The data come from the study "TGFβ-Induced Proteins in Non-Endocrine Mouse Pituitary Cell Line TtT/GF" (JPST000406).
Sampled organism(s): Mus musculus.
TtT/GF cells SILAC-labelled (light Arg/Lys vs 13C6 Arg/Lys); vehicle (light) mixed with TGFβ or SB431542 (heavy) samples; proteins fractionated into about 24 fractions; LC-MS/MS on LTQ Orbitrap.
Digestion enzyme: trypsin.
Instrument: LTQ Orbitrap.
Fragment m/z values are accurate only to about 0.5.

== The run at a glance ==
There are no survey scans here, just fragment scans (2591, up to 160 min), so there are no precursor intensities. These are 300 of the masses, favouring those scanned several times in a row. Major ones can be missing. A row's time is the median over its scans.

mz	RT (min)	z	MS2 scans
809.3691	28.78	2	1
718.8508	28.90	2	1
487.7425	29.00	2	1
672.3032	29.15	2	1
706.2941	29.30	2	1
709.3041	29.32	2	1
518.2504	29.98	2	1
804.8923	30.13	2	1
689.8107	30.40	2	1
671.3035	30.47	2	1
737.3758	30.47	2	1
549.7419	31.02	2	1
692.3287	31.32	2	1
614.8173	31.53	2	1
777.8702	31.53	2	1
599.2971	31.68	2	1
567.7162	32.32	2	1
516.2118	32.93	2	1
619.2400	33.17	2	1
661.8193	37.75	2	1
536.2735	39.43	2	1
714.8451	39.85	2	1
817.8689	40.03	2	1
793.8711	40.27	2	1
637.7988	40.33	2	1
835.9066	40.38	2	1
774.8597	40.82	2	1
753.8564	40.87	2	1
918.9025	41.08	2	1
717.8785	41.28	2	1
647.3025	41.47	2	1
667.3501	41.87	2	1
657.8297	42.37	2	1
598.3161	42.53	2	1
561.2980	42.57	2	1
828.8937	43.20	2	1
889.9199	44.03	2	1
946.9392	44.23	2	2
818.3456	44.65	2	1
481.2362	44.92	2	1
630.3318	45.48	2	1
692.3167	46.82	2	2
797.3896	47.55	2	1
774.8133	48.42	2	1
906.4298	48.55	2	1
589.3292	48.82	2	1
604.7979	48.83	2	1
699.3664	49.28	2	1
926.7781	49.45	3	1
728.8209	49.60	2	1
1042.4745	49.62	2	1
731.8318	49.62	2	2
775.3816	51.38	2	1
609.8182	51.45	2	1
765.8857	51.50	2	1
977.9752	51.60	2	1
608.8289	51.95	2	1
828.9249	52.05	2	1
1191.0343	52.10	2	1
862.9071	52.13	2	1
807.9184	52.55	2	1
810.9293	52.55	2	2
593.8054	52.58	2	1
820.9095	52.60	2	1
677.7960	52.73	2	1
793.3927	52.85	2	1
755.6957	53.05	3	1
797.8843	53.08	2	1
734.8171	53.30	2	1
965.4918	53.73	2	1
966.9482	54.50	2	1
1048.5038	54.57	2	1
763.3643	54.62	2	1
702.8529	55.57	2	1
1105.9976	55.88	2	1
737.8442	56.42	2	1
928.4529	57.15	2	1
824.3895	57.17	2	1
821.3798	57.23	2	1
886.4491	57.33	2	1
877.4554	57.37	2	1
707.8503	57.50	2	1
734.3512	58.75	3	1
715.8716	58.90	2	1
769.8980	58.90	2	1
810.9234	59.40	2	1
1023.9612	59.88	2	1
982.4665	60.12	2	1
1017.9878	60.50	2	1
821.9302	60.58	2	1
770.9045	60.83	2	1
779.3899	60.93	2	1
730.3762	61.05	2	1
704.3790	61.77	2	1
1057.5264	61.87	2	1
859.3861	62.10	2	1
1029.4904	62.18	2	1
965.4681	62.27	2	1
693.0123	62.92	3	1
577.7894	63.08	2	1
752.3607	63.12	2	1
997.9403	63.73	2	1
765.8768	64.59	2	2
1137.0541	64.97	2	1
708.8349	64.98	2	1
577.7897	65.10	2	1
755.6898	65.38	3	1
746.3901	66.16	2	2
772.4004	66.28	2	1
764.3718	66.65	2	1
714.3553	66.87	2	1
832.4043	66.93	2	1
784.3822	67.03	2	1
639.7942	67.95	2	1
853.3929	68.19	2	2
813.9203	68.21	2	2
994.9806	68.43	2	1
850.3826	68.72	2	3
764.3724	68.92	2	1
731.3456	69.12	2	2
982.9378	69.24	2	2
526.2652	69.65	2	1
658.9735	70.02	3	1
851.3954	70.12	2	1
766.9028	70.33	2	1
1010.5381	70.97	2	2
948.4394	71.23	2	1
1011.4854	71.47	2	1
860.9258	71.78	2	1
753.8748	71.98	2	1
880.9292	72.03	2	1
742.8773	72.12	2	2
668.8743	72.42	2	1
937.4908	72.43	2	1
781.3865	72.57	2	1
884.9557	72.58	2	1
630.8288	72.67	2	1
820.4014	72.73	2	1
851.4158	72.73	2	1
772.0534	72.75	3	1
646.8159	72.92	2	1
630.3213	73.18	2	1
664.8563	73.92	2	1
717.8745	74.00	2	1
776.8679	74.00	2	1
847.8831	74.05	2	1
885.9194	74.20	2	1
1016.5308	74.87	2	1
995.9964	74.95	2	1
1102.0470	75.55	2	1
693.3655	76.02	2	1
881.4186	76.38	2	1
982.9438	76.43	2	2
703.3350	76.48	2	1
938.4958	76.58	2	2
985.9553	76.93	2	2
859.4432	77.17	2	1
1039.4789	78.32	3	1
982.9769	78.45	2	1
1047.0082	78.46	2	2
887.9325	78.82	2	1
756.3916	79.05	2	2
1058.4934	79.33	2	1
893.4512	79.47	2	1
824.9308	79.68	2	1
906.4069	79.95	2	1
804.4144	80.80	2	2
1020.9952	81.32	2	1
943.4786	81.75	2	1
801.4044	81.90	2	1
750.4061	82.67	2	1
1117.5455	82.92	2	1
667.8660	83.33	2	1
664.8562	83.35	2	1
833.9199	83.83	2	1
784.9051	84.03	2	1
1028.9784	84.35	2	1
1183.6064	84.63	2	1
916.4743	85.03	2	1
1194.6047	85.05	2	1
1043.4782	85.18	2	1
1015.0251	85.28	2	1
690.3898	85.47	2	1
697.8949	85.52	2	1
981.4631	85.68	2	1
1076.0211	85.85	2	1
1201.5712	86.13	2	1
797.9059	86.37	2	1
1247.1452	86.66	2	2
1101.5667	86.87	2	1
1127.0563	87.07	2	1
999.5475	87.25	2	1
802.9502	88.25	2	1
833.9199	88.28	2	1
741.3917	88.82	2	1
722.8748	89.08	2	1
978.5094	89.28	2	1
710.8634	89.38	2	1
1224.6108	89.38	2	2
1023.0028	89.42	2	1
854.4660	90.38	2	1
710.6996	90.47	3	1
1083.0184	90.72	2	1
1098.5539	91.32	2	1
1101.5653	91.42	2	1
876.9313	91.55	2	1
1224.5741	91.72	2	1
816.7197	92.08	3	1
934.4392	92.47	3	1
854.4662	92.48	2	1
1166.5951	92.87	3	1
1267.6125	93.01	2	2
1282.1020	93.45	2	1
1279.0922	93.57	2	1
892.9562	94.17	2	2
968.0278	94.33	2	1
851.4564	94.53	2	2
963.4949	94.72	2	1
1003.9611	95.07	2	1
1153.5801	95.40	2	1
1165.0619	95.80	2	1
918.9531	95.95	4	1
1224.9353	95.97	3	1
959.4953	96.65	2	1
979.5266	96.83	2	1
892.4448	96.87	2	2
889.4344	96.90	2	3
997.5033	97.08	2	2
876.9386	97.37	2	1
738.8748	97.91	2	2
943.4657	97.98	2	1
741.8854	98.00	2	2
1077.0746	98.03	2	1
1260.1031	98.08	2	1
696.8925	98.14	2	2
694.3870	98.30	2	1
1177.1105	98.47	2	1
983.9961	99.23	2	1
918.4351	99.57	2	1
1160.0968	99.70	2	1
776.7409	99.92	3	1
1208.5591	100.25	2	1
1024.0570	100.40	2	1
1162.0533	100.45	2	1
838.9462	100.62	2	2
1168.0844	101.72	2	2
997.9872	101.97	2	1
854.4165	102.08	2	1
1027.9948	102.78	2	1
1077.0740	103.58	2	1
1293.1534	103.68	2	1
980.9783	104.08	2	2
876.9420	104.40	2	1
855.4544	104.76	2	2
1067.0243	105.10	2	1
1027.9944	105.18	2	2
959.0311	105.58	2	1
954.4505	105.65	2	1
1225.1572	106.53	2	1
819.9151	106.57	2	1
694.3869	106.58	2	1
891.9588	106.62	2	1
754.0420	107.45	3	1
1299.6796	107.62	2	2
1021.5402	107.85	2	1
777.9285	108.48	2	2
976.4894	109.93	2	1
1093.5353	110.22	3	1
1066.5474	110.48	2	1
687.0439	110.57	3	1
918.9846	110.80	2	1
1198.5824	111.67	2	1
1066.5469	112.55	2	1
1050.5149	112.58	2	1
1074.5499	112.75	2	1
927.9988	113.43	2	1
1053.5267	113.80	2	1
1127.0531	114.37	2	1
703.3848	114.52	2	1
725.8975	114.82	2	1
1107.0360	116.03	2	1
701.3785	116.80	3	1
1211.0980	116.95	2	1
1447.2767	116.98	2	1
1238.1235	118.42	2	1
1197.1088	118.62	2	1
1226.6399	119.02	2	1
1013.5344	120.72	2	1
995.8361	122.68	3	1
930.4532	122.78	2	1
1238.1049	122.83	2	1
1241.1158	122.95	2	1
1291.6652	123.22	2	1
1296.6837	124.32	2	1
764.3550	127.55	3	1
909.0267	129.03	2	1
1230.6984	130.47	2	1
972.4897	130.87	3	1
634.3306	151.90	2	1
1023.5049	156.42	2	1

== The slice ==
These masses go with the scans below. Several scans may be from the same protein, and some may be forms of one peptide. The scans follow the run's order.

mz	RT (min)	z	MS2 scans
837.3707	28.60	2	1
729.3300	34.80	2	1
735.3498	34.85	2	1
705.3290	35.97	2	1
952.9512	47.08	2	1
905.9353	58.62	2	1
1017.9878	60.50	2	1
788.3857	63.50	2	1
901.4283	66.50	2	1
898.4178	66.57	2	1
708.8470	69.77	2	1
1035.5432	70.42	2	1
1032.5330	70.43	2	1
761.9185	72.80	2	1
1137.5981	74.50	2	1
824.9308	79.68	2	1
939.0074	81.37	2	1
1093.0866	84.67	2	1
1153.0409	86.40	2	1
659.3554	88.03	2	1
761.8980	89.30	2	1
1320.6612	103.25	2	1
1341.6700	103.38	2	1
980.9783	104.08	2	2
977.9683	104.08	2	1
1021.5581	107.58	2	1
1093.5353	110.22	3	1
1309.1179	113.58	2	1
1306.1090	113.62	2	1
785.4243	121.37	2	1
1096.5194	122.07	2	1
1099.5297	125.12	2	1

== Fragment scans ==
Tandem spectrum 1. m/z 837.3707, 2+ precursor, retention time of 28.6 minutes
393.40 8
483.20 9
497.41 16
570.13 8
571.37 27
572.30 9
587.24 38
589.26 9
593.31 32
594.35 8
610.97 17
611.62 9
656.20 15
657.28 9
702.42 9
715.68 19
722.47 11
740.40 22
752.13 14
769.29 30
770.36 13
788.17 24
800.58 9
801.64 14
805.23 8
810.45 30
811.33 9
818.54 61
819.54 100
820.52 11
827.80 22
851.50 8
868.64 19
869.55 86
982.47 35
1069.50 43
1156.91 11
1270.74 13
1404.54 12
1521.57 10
Assignment: ENC[Carbamidomethyl]NSSIEENSGTVK[Label:13C(6)] (prob. 99%)
Peak annotations:
y4-NH3: 393.40
y5: 497.41
b5-H2O: 587.24
y6-H2O: 593.31
y6-H2O M+1: 594.35
y6: 611.62
y7-H2O: 722.47
y7: 740.40
b7: 805.23
y8-H2O: 851.50
y8: 869.55
y9: 982.47
y10: 1069.50
y12: 1270.74
b13-H2O: 1404.54
b14: 1521.57

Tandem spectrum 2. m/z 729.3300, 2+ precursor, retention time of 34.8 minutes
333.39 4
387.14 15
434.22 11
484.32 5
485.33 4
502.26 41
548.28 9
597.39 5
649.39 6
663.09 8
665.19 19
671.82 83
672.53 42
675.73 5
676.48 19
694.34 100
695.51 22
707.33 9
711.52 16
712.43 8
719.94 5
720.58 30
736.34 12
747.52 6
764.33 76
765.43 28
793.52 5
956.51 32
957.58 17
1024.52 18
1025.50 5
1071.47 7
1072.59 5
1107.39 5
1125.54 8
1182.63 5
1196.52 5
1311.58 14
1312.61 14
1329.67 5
Assignment: DRDDYVPYTGEK (prob. 99%)
Peak annotations:
b3: 387.14
y4: 434.22
b4-H2O: 484.32
b4: 502.26
y5: 597.39
b5: 665.19
y11++: 671.82
y6: 694.34
y6 M+1: 695.51
prec-H2O++: 720.58
a6: 736.34
b6: 764.33
b6 M+1: 765.43
y7: 793.52
y8: 956.51
y8 M+1: 957.58
b8: 1024.52
b8 M+1: 1025.50
y9: 1071.47
y9 M+1: 1072.59
b9-H2O: 1107.39
b9: 1125.54
b10: 1182.63
b11: 1311.58
b11 M+1: 1312.61

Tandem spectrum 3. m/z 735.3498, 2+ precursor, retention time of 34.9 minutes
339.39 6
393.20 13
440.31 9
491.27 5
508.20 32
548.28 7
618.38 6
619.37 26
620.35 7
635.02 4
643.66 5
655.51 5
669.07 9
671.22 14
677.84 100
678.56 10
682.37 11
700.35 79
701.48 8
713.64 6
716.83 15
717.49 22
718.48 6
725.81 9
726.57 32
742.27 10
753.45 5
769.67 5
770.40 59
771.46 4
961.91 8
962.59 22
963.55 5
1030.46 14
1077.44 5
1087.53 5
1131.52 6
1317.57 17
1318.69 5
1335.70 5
Assignment: DR[Label:13C(6)]DDYVPYTGEK[Label:13C(6)] (prob. 99%)
Peak annotations:
y3: 339.39
b3: 393.20
y4: 440.31
b4-NH3: 491.27
b4: 508.20
y11-H2O++: 669.07
b5: 671.22
y11++: 677.84
y6-H2O: 682.37
y6: 700.35
y6 M+1: 701.48
prec-H2O++: 726.57
a6: 742.27
b6-NH3: 753.45
b6: 770.40
b6 M+1: 771.46
y8: 962.59
y8 M+1: 963.55
b8: 1030.46
y9: 1077.44
b9: 1131.52
b11: 1317.57
b11 M+1: 1318.69

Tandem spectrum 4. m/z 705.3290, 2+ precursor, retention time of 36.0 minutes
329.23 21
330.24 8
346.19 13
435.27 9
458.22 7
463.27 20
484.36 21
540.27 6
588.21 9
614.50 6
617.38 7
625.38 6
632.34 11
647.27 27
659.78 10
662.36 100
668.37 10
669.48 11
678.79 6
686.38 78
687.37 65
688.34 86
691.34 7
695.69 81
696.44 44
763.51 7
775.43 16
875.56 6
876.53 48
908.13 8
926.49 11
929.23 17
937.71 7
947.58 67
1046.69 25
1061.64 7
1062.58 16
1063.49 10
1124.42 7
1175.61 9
Assignment: FSEVATQYSEDK[Label:13C(6)] (prob. 99%)
Peak annotations:
b3-H2O: 346.19
a4: 435.27
b4: 463.27
y4: 484.36
y10++: 588.21
b6-H2O: 617.38
y5: 647.27
prec-H2O++: 696.44
b7: 763.51
y6: 775.43
y7: 876.53
b8: 926.49
y8: 947.58
y9: 1046.69
b10-H2O: 1124.42
y10: 1175.61

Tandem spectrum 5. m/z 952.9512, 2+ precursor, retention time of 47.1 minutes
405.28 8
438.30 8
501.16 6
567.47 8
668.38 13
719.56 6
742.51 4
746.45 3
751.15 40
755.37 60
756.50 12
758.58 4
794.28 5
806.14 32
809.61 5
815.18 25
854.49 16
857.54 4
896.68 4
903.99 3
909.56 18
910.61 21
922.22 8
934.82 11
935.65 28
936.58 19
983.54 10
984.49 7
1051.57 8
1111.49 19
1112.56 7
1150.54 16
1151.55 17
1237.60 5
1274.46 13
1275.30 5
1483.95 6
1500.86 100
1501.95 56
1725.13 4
Assignment: LYQPEYQEVSTEEQR[Label:13C(6)] (prob. 99%)
Peak annotations:
b3: 405.28
y3: 438.30
y4: 567.47
y5: 668.38
y12++: 751.15
y6: 755.37
y6 M+1: 756.50
b6: 794.28
y13-H2O++: 806.14
y13++: 815.18
y7: 854.49
y14++: 896.68
y8: 983.54
y8 M+1: 984.49
b8: 1051.57
y9: 1111.49
y9 M+1: 1112.56
b9: 1150.54
b10: 1237.60
y10: 1274.46
y10 M+1: 1275.30
y12: 1500.86
y12 M+1: 1501.95

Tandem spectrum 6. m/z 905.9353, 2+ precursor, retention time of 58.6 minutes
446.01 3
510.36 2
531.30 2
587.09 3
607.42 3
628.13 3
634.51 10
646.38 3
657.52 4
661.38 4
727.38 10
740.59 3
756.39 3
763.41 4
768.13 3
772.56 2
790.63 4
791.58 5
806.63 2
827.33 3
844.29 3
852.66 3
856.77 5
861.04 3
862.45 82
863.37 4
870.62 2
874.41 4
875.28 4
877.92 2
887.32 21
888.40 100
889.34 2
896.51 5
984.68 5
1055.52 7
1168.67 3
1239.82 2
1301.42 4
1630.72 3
Assignment: AQQEDALAQQAFEEAR[Label:13C(6)] (prob. 90%)
Peak annotations:
y4: 510.36
y5: 657.52
b7: 756.39
y14++: 806.63
b8: 827.33
y15++: 870.62
y8: 984.68
y10: 1168.67
y11: 1239.82
b15: 1630.72

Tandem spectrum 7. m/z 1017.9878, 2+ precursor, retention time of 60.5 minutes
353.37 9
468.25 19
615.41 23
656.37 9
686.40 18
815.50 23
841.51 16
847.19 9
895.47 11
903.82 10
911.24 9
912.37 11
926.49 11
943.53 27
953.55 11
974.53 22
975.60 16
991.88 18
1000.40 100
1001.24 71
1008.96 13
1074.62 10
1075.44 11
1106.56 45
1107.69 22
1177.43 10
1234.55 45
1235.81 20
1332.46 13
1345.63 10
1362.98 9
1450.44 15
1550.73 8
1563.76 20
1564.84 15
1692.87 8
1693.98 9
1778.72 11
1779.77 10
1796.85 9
Assignment: QTIENSQGAYQEAFDISK[Label:13C(6)] (prob. 99%)
Peak annotations:
y3: 353.37
y4: 468.25
y5: 615.41
b6-NH3: 656.37
y6: 686.40
y7: 815.50
b8-NH3: 841.51
y15++: 847.19
b9-NH3: 912.37
y8-NH3: 926.49
y8: 943.53
prec-H2O++: 1008.96
b10-NH3: 1075.44
y9: 1106.56
y9 M+1: 1107.69
y11: 1234.55
y12-NH3: 1345.63
b14-NH3: 1550.73
y14: 1563.76
y14 M+1: 1564.84
y15: 1692.87
y15 M+1: 1693.98
b16-NH3: 1778.72
b16-NH3 M+1: 1779.77

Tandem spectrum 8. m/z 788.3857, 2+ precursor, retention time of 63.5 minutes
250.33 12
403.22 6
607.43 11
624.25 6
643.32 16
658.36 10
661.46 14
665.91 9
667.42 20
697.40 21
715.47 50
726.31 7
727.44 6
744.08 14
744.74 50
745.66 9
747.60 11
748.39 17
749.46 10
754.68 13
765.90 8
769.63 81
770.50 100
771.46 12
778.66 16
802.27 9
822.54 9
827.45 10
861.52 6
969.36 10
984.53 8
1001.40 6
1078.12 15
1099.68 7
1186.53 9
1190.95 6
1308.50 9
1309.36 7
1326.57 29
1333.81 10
Assignment: LEFSDETFGSNVPK[Label:13C(6)] (prob. 99%)
Peak annotations:
y2: 250.33
y6: 607.43
y12++: 667.42
y7: 754.68
b7: 822.54
b8: 969.36
y9: 984.53
y10: 1099.68
y11: 1186.53
b12-H2O: 1308.50
b12-H2O M+1: 1309.36
b12: 1326.57
y12: 1333.81

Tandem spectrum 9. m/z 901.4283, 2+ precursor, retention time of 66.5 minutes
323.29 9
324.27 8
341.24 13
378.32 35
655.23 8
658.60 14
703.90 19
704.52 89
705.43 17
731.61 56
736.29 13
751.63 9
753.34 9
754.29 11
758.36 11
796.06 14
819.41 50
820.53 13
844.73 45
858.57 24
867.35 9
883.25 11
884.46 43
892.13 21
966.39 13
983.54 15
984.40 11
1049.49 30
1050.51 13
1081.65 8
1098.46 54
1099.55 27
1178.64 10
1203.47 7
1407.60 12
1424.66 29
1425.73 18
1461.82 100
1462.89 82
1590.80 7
Assignment: NPEPWEMVDPTQPQK[Label:13C(6)] (prob. 99%)
Peak annotations:
b3-H2O: 323.29
b3: 341.24
y3: 378.32
y6: 704.52
y6 M+1: 705.43
y12++: 731.61
b6-NH3: 736.29
b6: 753.34
y13++: 796.06
y7: 819.41
y7 M+1: 820.53
y14++: 844.73
b7-NH3: 867.35
b7: 884.46
b8-NH3: 966.39
b8: 983.54
b8 M+1: 984.40
y9: 1049.49
y9 M+1: 1050.51
b9: 1098.46
b9 M+1: 1099.55
y10: 1178.64
b12-NH3: 1407.60
b12: 1424.66
b12 M+1: 1425.73
y12: 1461.82
y12 M+1: 1462.89
y13: 1590.80

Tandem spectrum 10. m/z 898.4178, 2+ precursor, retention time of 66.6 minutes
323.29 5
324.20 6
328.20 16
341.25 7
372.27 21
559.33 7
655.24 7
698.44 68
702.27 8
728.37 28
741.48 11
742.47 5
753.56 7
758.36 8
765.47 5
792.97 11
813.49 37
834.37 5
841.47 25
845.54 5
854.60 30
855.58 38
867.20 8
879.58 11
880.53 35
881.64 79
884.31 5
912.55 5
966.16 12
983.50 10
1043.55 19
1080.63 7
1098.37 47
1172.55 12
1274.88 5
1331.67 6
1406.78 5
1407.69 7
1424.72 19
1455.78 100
Relative to scan 9, this peptide measures about 6.02 Da lighter. Recurring here: scan 9's b3, b6, b7, b8, b9 and b12. Shifted by that mass: that scan's y3 to 372.27, y6 to 698.44, y7 to 813.49, y9 to 1043.55, y10 to 1172.55.
Assignment: NPEPWEMVDPTQPQK (prob. 99%)
Peak annotations:
b3-H2O: 323.29
b3-NH3: 324.20
b3: 341.25
y3: 372.27
y6: 698.44
y12++: 728.37
b6: 753.56
y13++: 792.97
y7: 813.49
y14++: 841.47
b7: 884.31
y8: 912.55
b8: 983.50
y9: 1043.55
b9-H2O: 1080.63
b9: 1098.37
y10: 1172.55
b12-H2O: 1406.78
b12-NH3: 1407.69
b12: 1424.72
y12: 1455.78

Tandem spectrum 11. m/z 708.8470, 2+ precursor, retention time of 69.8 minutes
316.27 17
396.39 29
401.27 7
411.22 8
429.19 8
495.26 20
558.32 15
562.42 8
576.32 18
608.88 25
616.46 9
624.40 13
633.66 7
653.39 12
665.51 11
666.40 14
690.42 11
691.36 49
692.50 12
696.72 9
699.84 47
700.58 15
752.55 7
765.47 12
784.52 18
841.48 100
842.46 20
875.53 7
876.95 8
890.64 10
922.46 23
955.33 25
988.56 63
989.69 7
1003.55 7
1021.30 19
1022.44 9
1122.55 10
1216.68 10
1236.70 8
Assignment: SLDLFGC[Carbamidomethyl]EVTNR[Label:13C(6)] (prob. 99%)
Peak annotations:
b3: 316.27
y3: 396.39
a4: 401.27
b4-H2O: 411.22
b4: 429.19
y4: 495.26
b5-H2O: 558.32
b5: 576.32
y10++: 608.88
y5: 624.40
y11++: 665.51
prec-H2O++: 699.84
y6: 784.52
y7: 841.48
y7 M+1: 842.46
b8: 922.46
y8: 988.56
y8 M+1: 989.69
b9-H2O: 1003.55
b10: 1122.55
y10: 1216.68
b11: 1236.70

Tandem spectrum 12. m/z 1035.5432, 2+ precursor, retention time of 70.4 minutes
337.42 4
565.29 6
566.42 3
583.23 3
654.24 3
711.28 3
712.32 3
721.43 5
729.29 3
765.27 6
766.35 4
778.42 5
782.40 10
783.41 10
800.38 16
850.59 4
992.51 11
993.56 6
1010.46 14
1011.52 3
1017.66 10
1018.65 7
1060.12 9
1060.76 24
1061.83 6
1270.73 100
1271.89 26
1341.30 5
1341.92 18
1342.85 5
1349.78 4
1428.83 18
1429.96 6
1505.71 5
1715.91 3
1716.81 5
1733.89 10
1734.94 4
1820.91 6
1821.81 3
Assignment: AAENGAQSAPLPLEGVDISPK[Label:13C(6)] (prob. 90%)
Peak annotations:
y3: 337.42
y5: 565.29
b8-H2O: 711.28
y7: 721.43
b8: 729.29
b9-H2O: 782.40
b9-NH3: 783.41
b9: 800.38
y8: 850.59
b11-H2O: 992.51
b11: 1010.46
b11 M+1: 1011.52
y10: 1060.76
y10 M+1: 1061.83
y12: 1270.73
y12 M+1: 1271.89
y13: 1341.92
y13 M+1: 1342.85
b14: 1349.78
y14: 1428.83
y14 M+1: 1429.96
b16: 1505.71
b18-H2O: 1715.91
b18-NH3: 1716.81
b18: 1733.89
b18 M+1: 1734.94
b19: 1820.91
b19 M+1: 1821.81

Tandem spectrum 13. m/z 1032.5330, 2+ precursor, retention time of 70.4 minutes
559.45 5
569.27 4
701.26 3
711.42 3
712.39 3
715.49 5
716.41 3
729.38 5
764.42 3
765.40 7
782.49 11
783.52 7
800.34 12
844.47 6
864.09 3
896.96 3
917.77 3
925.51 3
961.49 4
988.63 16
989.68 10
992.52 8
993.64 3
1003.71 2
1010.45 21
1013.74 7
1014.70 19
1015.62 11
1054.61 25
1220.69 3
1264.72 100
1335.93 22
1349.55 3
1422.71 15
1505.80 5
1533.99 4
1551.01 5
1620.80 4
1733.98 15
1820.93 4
Compared with scan 12, the neutral mass is about 6.02 Da lighter. Recurring here: scan 12's b8, b9, b11, b14, b16, b18 and b19. Shifted by that mass: scan 12's y5 to 559.45, y7 to 715.49, y8 to 844.47, y10 to 1054.61, y12 to 1264.72.
Assignment: AAENGAQSAPLPLEGVDISPK (prob. 99%)
Peak annotations:
y5: 559.45
a8: 701.26
b8-H2O: 711.42
b8-NH3: 712.39
y7: 715.49
y7 M+1: 716.41
b8: 729.38
b9-H2O: 782.49
b9: 800.34
y8: 844.47
y18++: 896.96
y19++: 961.49
b11-H2O: 992.52
b11: 1010.45
y10: 1054.61
b13: 1220.69
y12: 1264.72
y13: 1335.93
b14: 1349.55
y14: 1422.71
b16: 1505.80
y15-NH3: 1533.99
y15: 1551.01
b17: 1620.80
b18: 1733.98
b19: 1820.93

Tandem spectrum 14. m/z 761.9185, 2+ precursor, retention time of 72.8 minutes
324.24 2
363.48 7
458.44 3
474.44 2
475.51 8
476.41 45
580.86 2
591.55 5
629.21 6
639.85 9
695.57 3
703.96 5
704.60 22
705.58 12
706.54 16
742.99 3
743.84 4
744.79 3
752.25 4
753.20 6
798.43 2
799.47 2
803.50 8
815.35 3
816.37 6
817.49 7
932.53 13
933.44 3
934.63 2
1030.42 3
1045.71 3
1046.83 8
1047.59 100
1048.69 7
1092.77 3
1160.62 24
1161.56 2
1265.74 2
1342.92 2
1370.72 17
Assignment: DEWLR[Label:13C(6)]PEDLPIK[Label:13C(6)] (prob. 99%)
Peak annotations:
y3: 363.48
y4-H2O: 458.44
y4: 476.41
b9++: 580.86
y5: 591.55
y10++: 639.85
y11-H2O++: 695.57
y11++: 704.60
b5: 706.54
prec-H2O++: 753.20
b6: 803.50
y7: 817.49
b7: 932.53
b7 M+1: 933.44
b8: 1047.59
b8 M+1: 1048.69
y9: 1092.77
b9: 1160.62
b9 M+1: 1161.56
b11: 1370.72

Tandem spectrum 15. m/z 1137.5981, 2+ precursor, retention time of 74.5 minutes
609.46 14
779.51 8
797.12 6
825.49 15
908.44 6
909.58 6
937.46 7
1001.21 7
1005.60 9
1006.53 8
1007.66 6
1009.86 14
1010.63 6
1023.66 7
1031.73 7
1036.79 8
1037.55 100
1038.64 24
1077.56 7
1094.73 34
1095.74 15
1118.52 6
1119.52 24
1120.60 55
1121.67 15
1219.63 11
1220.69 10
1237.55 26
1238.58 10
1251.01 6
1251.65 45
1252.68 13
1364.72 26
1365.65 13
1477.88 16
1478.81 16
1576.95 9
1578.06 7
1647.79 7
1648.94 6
Assignment: LVGQGATAVLLDVPDSEGEAQAK[Label:13C(6)] (prob. 90%)
Peak annotations:
b7-H2O or y6: 609.46
b9-H2O: 779.51
y8: 825.49
b11-H2O: 1005.60
b11: 1023.66
y21++: 1031.73
y10: 1037.55
y10 M+1: 1038.64
y11-H2O: 1118.52
y11-NH3: 1119.52
b12-H2O: 1120.60
b13-H2O: 1219.63
b13-H2O M+1: 1220.69
y12: 1251.65
y12 M+1: 1252.68
y13: 1364.72
y13 M+1: 1365.65
y14: 1477.88
y14 M+1: 1478.81
y15: 1576.95
y15 M+1: 1578.06

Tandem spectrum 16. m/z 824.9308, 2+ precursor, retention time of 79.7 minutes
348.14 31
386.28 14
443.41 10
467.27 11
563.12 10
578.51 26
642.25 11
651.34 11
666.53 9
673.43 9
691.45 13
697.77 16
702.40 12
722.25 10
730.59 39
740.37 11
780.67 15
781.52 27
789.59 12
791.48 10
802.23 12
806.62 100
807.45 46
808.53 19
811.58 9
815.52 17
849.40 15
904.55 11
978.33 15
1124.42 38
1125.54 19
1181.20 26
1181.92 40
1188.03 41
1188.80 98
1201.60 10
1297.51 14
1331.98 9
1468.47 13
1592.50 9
Assignment: MESLPLGDDLPSLQK[Label:13C(6)] (prob. 90%)
Peak annotations:
b3: 348.14
b4-H2O: 443.41
y5: 578.51
y12++: 651.34
y6-H2O: 673.43
y6: 691.45
y7-NH3: 789.59
y7: 806.62
y7 M+1: 807.45
y8-NH3: 904.55
y11: 1188.80

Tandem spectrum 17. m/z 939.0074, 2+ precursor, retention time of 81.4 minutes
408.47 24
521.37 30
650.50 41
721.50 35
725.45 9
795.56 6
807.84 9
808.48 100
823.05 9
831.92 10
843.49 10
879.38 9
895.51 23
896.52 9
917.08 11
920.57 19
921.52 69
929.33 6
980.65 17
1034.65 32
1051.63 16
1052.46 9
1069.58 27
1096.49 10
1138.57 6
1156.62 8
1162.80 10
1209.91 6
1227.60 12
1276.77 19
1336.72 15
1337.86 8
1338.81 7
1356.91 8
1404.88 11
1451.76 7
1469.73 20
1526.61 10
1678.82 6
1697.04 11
Assignment: TLEEQNQLLSAELGGLR[Label:13C(6)] (prob. 99%)
Peak annotations:
y4: 408.47
y5: 521.37
y6: 650.50
y7: 721.50
y8: 808.48
y15-H2O++: 823.05
y15++: 831.92
b7: 843.49
y9: 921.52
y10: 1034.65
b9-H2O: 1051.63
b9-H2O M+1: 1052.46
b9: 1069.58
b10-H2O: 1138.57
b10: 1156.62
y11: 1162.80
b11: 1227.60
y12: 1276.77
b12: 1356.91
y13: 1404.88
b13-H2O: 1451.76
b13: 1469.73
b14: 1526.61
b16-H2O: 1678.82
b16: 1697.04

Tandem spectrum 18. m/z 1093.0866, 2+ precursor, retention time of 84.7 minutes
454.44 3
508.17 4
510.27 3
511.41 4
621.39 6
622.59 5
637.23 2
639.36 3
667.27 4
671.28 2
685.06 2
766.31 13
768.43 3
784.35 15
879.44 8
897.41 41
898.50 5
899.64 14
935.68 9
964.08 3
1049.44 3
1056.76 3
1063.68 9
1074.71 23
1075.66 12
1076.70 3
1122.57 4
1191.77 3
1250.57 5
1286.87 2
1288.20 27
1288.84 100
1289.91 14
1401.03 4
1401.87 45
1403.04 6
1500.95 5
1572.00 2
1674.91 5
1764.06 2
Assignment: EEEPEAVLPGAQPTLISAISK[Label:13C(6)] (prob. 99%)
Peak annotations:
y5: 511.41
b6-H2O: 667.27
b7-H2O: 766.31
b7: 784.35
b8-H2O: 879.44
b8: 897.41
b8 M+1: 898.50
y18++: 899.64
y9: 935.68
y19++: 964.08
y10: 1063.68
b11: 1122.57
y12: 1191.77
b12: 1250.57
y13: 1288.84
y13 M+1: 1289.91
y14: 1401.87
y14 M+1: 1403.04
y15: 1500.95
y16: 1572.00
b16: 1674.91

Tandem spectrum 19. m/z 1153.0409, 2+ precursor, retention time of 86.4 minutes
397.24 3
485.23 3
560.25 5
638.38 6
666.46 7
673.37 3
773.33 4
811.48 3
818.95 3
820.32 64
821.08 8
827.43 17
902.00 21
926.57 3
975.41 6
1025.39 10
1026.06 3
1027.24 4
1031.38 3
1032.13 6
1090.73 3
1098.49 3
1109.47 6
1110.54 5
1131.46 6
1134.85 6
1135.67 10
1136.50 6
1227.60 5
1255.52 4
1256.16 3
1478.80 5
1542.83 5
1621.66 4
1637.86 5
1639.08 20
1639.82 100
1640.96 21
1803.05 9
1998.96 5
Assignment: ELLFYPPSMEATVSGESC[Carbamidomethyl]PGK[Label:13C(6)] (prob. 99%)
Peak annotations:
b4-H2O: 485.23
a5: 638.38
b5: 666.46
y16-H2O++: 811.48
y16++: 820.32
y8: 827.43
y17++: 902.00
y9: 926.57
y18++: 975.41
y19++: 1032.13
y11: 1098.49
y12: 1227.60
b13: 1478.80
y15: 1542.83
y16-H2O: 1621.66
y16: 1639.82
y16 M+1: 1640.96
y17: 1803.05
b18: 1998.96

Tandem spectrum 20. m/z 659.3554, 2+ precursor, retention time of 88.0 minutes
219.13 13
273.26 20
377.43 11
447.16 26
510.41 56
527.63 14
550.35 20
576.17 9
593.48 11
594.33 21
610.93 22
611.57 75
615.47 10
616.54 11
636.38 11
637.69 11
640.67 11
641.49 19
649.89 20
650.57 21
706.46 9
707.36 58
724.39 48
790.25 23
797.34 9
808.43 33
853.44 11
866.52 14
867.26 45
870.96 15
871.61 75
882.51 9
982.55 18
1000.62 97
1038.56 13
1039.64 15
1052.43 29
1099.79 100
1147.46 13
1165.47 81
Assignment: AFVEFLTDEIK[Label:13C(6)] (prob. 99%)
Peak annotations:
b2: 219.13
b4: 447.16
y4: 510.41
y9++: 550.35
b5-H2O: 576.17
b5: 594.33
y5: 611.57
prec-H2O++: 650.57
y6-H2O: 706.46
b6: 707.36
y6: 724.39
b7: 808.43
y7-H2O: 853.44
y7: 871.61
y8-H2O: 982.55
y8: 1000.62
b9: 1052.43
y9: 1099.79
b10-H2O: 1147.46
b10: 1165.47

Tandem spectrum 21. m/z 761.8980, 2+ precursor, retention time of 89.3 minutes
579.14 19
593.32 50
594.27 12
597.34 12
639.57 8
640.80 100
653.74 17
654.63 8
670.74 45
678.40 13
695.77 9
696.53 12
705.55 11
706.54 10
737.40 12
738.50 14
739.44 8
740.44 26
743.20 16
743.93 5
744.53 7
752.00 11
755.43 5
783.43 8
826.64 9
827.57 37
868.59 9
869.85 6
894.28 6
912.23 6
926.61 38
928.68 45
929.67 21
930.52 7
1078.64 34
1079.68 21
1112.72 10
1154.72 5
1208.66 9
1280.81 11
Assignment: ELPAWVSFPDVEK[Label:13C(6)] (prob. 99%)
Peak annotations:
y5: 593.32
y5 M+1: 594.27
b5: 597.34
y11++: 640.80
b6-H2O: 678.40
b6: 696.53
y6: 740.44
a7: 755.43
b7: 783.43
y7: 827.57
y8: 926.61
y9: 1112.72
y11: 1280.81

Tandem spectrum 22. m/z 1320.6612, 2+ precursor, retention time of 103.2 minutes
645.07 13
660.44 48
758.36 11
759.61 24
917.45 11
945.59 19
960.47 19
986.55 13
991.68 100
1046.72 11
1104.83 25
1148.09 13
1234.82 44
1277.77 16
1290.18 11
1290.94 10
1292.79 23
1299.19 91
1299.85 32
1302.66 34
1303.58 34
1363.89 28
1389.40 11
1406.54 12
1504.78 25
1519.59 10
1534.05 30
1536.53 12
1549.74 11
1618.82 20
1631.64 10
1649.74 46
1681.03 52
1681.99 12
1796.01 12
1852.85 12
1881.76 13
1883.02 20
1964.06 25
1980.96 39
Assignment: QLFALSC[Carbamidomethyl]AAEEQGMLPEDLSGVIR[Label:13C(6)] (prob. 60%)
Peak annotations:
b6: 660.44
b9-NH3: 945.59
y9: 991.68
y10: 1104.83
y12: 1292.79
b14-NH3: 1519.59
b14: 1536.53
y14: 1549.74
b15-H2O: 1631.64
b15: 1649.74
y18-NH3: 1964.06
y18: 1980.96

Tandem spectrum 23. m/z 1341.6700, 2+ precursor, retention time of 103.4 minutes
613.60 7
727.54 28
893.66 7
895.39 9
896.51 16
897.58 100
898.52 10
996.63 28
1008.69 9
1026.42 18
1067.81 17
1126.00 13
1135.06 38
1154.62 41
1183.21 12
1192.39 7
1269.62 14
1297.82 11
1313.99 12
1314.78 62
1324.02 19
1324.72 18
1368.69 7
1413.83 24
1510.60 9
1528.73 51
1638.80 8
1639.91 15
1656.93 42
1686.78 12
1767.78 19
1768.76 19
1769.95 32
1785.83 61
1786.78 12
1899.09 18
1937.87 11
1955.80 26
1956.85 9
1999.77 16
Assignment: AVENPTATEIQDVC[Carbamidomethyl]SAVGLNAFLEK[Label:13C(6)] (prob. 99%)
Peak annotations:
y5: 613.60
y6: 727.54
b17++: 893.66
b9-H2O: 895.39
b9-NH3: 896.51
y8: 897.58
y8 M+1: 898.52
y9: 996.63
b10-H2O: 1008.69
b10: 1026.42
y10: 1067.81
y21++: 1135.06
b11 or y11: 1154.62
y22-H2O++: 1183.21
y22++: 1192.39
b12: 1269.62
y12: 1314.78
b13: 1368.69
y13: 1413.83
b14-H2O: 1510.60
y14 or b14: 1528.73
y15-H2O: 1638.80
y15-NH3: 1639.91
y15: 1656.93
b16: 1686.78
b17-H2O: 1767.78
b17-H2O M+1: 1768.76
y16: 1769.95
b17: 1785.83
b17 M+1: 1786.78
y17: 1899.09
b19-H2O: 1937.87
b19: 1955.80
b19 M+1: 1956.85
y18: 1999.77

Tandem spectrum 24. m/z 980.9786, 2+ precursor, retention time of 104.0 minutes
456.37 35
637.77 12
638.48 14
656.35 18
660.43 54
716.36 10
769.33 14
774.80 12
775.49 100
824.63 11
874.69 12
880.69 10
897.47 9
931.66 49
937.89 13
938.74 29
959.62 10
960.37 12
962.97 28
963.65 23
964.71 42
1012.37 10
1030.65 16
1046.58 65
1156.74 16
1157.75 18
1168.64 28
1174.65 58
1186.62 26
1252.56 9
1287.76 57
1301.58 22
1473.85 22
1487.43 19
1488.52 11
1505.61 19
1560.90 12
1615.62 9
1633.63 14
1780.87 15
Assignment: EALSSWLQDGVDGFQFR[Label:13C(6)] (prob. 99%)
Peak annotations:
y3: 456.37
b6-H2O: 656.35
y5: 660.43
b7-H2O: 769.33
y6: 775.49
y14++: 824.63
y7: 874.69
b8-H2O: 897.47
y8: 931.66
b9: 1030.65
y9: 1046.58
b11-H2O: 1168.64
y10: 1174.65
b11: 1186.62
y11: 1287.76
b12: 1301.58
y12: 1473.85
y13: 1560.90
b16: 1780.87

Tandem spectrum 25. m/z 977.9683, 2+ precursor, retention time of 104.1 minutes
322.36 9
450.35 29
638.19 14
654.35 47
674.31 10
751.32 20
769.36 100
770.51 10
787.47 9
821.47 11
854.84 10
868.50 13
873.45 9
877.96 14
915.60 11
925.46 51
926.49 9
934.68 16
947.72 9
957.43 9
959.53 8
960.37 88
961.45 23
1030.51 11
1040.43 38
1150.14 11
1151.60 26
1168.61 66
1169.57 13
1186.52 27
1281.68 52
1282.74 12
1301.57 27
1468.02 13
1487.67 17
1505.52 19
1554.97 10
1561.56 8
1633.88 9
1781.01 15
Relative to scan 24, this peptide measures about 6.02 Da lighter. The peaks in common include scan 24's b9, b11, b12 and b16. Moved by the same mass: that scan's y3 to 450.35, y5 to 654.35, y6 to 769.36, y7 to 868.50, y8 to 925.46.
Assignment: EALSSWLQDGVDGFQFR (prob. 99%)
Peak annotations:
y2: 322.36
y3: 450.35
y5: 654.35
b6: 674.31
y6-H2O: 751.32
y6: 769.36
y6 M+1: 770.51
b7: 787.47
y14++: 821.47
y7: 868.50
y15++: 877.96
b8: 915.60
y8: 925.46
y8 M+1: 926.49
b9: 1030.51
y9: 1040.43
y10-NH3: 1151.60
y10: 1168.61
b11: 1186.52
y11: 1281.68
y11 M+1: 1282.74
b12: 1301.57
b14-H2O: 1487.67
b14: 1505.52
y13: 1554.97
b15: 1633.88
b16: 1781.01

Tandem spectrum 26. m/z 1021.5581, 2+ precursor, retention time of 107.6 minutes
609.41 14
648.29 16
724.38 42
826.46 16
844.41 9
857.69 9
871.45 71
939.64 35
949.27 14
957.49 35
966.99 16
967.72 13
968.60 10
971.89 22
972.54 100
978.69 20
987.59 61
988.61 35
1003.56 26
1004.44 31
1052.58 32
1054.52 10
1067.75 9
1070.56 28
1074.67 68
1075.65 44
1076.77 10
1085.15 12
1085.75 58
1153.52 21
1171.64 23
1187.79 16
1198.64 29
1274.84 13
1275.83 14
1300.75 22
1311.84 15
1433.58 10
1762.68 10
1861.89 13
Assignment: K[Label:13C(6)]LFGYR[Label:13C(6)]PLVTMDEAVER[Label:13C(6)] (prob. 15%); AKHAYSPSEVTEILRLAR as its M+1 isotope (prob. 10%)
The evidence is split between these peptides.
Peak annotations (best match):
y5: 609.41
y6: 724.38
b7-NH3: 857.69
b8: 987.59
b8 M+1: 988.61
b10: 1187.79
b11-H2O: 1300.75
b12: 1433.58
b16: 1861.89

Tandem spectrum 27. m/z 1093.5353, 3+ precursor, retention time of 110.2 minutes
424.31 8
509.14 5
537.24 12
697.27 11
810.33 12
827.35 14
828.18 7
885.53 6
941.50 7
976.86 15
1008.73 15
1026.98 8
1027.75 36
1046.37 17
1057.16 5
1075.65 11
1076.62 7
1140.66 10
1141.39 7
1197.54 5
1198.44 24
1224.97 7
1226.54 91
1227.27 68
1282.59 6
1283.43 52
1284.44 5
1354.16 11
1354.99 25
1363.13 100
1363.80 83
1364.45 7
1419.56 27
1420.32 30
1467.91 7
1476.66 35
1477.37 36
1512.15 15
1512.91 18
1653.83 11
Assignment: AAIANLC[Carbamidomethyl]IGDLITAIDGEDTSSMTHLEAQNK[Label:13C(6)] (prob. 90%)
Peak annotations:
b5-NH3: 424.31
b6-NH3: 537.24
b7-NH3: 697.27
b8-NH3: 810.33
b8 or y15++: 827.35
y17++: 941.50
y18++: 976.86
y28+++: 1008.73
y19++: 1027.75
y29+++: 1046.37
y21++: 1140.66
y22++: 1198.44
y23++: 1226.54
y24++: 1283.43
y25-H2O++: 1354.16
y25++: 1363.13
y26++: 1419.56
y27++: 1476.66
y28++: 1512.15
y15: 1653.83

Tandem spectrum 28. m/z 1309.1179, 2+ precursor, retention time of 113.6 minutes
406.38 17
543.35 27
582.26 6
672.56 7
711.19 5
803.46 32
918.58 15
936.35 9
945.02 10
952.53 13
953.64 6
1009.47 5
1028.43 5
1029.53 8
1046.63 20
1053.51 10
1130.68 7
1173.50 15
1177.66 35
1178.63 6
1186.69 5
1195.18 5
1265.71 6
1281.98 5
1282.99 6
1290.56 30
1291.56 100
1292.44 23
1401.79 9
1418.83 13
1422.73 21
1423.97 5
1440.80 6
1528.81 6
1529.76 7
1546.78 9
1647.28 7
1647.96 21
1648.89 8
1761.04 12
Assignment: EVEELEQLTQQLMQDMEHPQR[Label:13C(6)] (prob. 99%)
Peak annotations:
y3: 406.38
y4: 543.35
b5-H2O: 582.26
y5: 672.56
y6: 803.46
y7: 918.58
y15-H2O++: 936.35
y15++: 945.02
b8-H2O: 952.53
y16++: 1009.47
y8-H2O: 1028.43
y8-NH3: 1029.53
y8: 1046.63
b9-H2O: 1053.51
y18++: 1130.68
y9: 1177.66
y9 M+1: 1178.63
y19++: 1195.18
y10: 1290.56
y11-NH3: 1401.79
y11: 1418.83
b12-H2O: 1422.73
b12: 1440.80
y12-H2O: 1528.81
y12-NH3: 1529.76
y12: 1546.78
y13: 1647.96
y13 M+1: 1648.89
y14: 1761.04

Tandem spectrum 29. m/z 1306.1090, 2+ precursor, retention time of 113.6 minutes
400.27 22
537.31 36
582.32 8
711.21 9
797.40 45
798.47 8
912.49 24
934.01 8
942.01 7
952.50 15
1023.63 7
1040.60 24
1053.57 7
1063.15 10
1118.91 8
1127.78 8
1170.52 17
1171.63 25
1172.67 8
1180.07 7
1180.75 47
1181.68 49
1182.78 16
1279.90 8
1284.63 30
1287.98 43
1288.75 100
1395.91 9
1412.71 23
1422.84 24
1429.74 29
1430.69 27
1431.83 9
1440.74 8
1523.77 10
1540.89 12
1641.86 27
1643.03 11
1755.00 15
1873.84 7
Against scan 28, this peptide measures about 6.02 Da lighter. The peaks in common include that scan's b12. Shifted by that mass: that scan's y3 to 400.27, y4 to 537.31, y6 to 797.40, y7 to 912.49, y8 to 1040.60.
Assignment: EVEELEQLTQQLMQDMEHPQR (prob. 99%)
Peak annotations:
y3: 400.27
y4: 537.31
b5-H2O: 582.32
y6: 797.40
y6 M+1: 798.47
y7: 912.49
y15++: 942.01
b8-H2O: 952.50
y8-NH3: 1023.63
y8: 1040.60
b9-H2O: 1053.57
y17++: 1063.15
y18++: 1127.78
y9: 1171.63
y9 M+1: 1172.67
b10-H2O: 1181.68
b10-H2O M+1: 1182.78
y10: 1284.63
y11: 1412.71
b12-H2O: 1422.84
b12: 1440.74
y12-NH3: 1523.77
y12: 1540.89
y13: 1641.86
y13 M+1: 1643.03
y14: 1755.00

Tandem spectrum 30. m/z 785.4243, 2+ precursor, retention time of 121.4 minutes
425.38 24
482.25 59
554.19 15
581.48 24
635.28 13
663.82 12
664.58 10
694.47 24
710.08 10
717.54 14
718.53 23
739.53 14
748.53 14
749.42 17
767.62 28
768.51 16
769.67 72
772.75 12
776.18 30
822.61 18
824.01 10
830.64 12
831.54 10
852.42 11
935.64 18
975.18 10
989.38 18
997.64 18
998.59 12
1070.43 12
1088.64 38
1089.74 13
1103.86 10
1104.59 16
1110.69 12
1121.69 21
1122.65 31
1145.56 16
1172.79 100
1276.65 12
Assignment: DGEFSVLQLVGMLR[Label:13C(6)] (prob. 99%)
Peak annotations:
y3: 425.38
y4: 482.25
y5: 581.48
b6: 635.28
y6: 694.47
b7: 748.53
y7: 822.61
y8: 935.64
b9: 989.38
b10: 1088.64
b10 M+1: 1089.74
y10: 1121.69
b11: 1145.56
b12: 1276.65

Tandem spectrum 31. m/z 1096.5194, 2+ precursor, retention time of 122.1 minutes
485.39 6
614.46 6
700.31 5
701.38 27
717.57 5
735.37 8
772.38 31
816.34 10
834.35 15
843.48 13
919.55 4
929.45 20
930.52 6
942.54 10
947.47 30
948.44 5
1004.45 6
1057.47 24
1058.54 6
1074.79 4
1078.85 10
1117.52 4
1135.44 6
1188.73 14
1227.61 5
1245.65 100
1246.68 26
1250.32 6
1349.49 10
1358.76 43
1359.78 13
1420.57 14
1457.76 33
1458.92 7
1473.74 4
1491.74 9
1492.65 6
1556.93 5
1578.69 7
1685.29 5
Assignment: AGYTDQVVIGMDVAASEFYR (prob. 99%)
Peak annotations:
y3: 485.39
y4: 614.46
y5: 701.38
b7-H2O: 717.57
b7: 735.37
y6: 772.38
b8-H2O: 816.34
b8: 834.35
y7: 843.48
a9: 919.55
b9-H2O: 929.45
y8: 942.54
b9: 947.47
b9 M+1: 948.44
b10: 1004.45
y9: 1057.47
y9 M+1: 1058.54
b11-H2O: 1117.52
b11: 1135.44
y10: 1188.73
y11-H2O: 1227.61
y11: 1245.65
y11 M+1: 1246.68
b13: 1349.49
y12: 1358.76
y12 M+1: 1359.78
b14: 1420.57
y13: 1457.76
y13 M+1: 1458.92
b15-H2O: 1473.74
b15: 1491.74
b15 M+1: 1492.65
y14: 1556.93
b16: 1578.69

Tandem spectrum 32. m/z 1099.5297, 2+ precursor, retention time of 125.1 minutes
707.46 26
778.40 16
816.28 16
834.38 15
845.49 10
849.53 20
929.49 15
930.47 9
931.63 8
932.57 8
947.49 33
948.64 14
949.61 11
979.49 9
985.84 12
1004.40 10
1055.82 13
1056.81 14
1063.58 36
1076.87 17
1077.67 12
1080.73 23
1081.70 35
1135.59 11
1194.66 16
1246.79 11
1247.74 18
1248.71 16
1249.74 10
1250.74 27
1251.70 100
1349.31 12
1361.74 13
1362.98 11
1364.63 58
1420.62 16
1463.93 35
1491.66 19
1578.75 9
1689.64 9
Relative to scan 31, the neutral mass is about 6.02 Da heavier. The peaks in common include that scan's b8, b9, b10, b11, b14, b15 and b16. Moved by the same mass: scan 31's y5 to 707.46, y6 to 778.40, y7 to 849.53, y9 to 1063.58, y10 to 1194.66.
Assignment: AGYTDQVVIGMDVAASEFYR[Label:13C(6)] (prob. 99%)
Peak annotations:
y5: 707.46
y6: 778.40
b8-H2O: 816.28
b8: 834.38
y7: 849.53
b9-H2O: 929.49
b9: 947.49
b10: 1004.40
y9: 1063.58
b11: 1135.59
y10: 1194.66
b12: 1250.74
y11: 1251.70
y12: 1364.63
b14: 1420.62
y13: 1463.93
b15: 1491.66
b16: 1578.75

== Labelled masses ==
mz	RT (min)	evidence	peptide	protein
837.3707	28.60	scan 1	ENC[Carbamidomethyl]NSSIEENSGTVK[Label:13C(6)]	Nes
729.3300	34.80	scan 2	DRDDYVPYTGEK	Tmod3
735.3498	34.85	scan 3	DR[Label:13C(6)]DDYVPYTGEK[Label:13C(6)]	Tmod3
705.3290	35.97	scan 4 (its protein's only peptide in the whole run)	FSEVATQYSEDK[Label:13C(6)]	Pin4 (rests on one peptide)
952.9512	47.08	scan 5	LYQPEYQEVSTEEQR[Label:13C(6)]	Hyou1
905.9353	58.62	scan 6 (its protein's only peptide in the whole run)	AQQEDALAQQAFEEAR[Label:13C(6)]	Cbfb (rests on one peptide)
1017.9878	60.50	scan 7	QTIENSQGAYQEAFDISK[Label:13C(6)]	Ywhaq
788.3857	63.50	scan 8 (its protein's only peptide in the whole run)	LEFSDETFGSNVPK[Label:13C(6)]	Gfm1 (rests on one peptide)
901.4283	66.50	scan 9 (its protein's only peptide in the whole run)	NPEPWEMVDPTQPQK[Label:13C(6)]	Nmes1 (rests on one peptide)
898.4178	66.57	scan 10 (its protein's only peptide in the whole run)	NPEPWEMVDPTQPQK	Nmes1 (rests on one peptide)
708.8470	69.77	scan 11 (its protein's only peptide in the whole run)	SLDLFGC[Carbamidomethyl]EVTNR[Label:13C(6)]	Anp32b (rests on one peptide)
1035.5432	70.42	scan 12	AAENGAQSAPLPLEGVDISPK[Label:13C(6)]	Fkbp4
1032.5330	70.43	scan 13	AAENGAQSAPLPLEGVDISPK	Fkbp4
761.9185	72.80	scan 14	DEWLR[Label:13C(6)]PEDLPIK[Label:13C(6)]	Sars1
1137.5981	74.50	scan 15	LVGQGATAVLLDVPDSEGEAQAK[Label:13C(6)]	Hsd17b10
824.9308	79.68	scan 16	MESLPLGDDLPSLQK[Label:13C(6)]	Utrn
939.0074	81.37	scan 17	TLEEQNQLLSAELGGLR[Label:13C(6)]	Nes
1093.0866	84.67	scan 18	EEEPEAVLPGAQPTLISAISK[Label:13C(6)]	Fasn
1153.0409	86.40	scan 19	ELLFYPPSMEATVSGESC[Carbamidomethyl]PGK[Label:13C(6)]	Nomo1
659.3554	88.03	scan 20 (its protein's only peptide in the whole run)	AFVEFLTDEIK[Label:13C(6)]	C1qbp (rests on one peptide)
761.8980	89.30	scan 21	ELPAWVSFPDVEK[Label:13C(6)]	Esyt1
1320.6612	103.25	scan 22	QLFALSC[Carbamidomethyl]AAEEQGMLPEDLSGVIR[Label:13C(6)] (uncertain)	Gnai2, if the peptide is right
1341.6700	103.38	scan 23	AVENPTATEIQDVC[Carbamidomethyl]SAVGLNAFLEK[Label:13C(6)]	Srp19
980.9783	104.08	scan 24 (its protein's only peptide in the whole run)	EALSSWLQDGVDGFQFR[Label:13C(6)]	Slc3a2 (rests on one peptide)
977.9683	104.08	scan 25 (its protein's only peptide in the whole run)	EALSSWLQDGVDGFQFR	Slc3a2 (rests on one peptide)
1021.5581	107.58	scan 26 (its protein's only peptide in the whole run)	K[Label:13C(6)]LFGYR[Label:13C(6)]PLVTMDEAVER[Label:13C(6)] (only a guess)	Nsdhl, if the peptide is right (rests on one peptide)
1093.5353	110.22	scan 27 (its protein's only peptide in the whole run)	AAIANLC[Carbamidomethyl]IGDLITAIDGEDTSSMTHLEAQNK[Label:13C(6)]	Pdlim1 (rests on one peptide)
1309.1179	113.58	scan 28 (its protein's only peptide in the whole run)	EVEELEQLTQQLMQDMEHPQR[Label:13C(6)]	Zyx (rests on one peptide)
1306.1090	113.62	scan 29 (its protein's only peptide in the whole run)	EVEELEQLTQQLMQDMEHPQR	Zyx (rests on one peptide)
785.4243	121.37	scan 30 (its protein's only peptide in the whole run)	DGEFSVLQLVGMLR[Label:13C(6)]	Epha2 (rests on one peptide)
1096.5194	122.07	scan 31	AGYTDQVVIGMDVAASEFYR	Eno1
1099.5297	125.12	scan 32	AGYTDQVVIGMDVAASEFYR[Label:13C(6)]	Eno1

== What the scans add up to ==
- Scans 1 and 17: 2 peptides of Nestin (Nes, Q6P5H2). These scans cover residues 28-44 and 560-574 of its 1864 residues.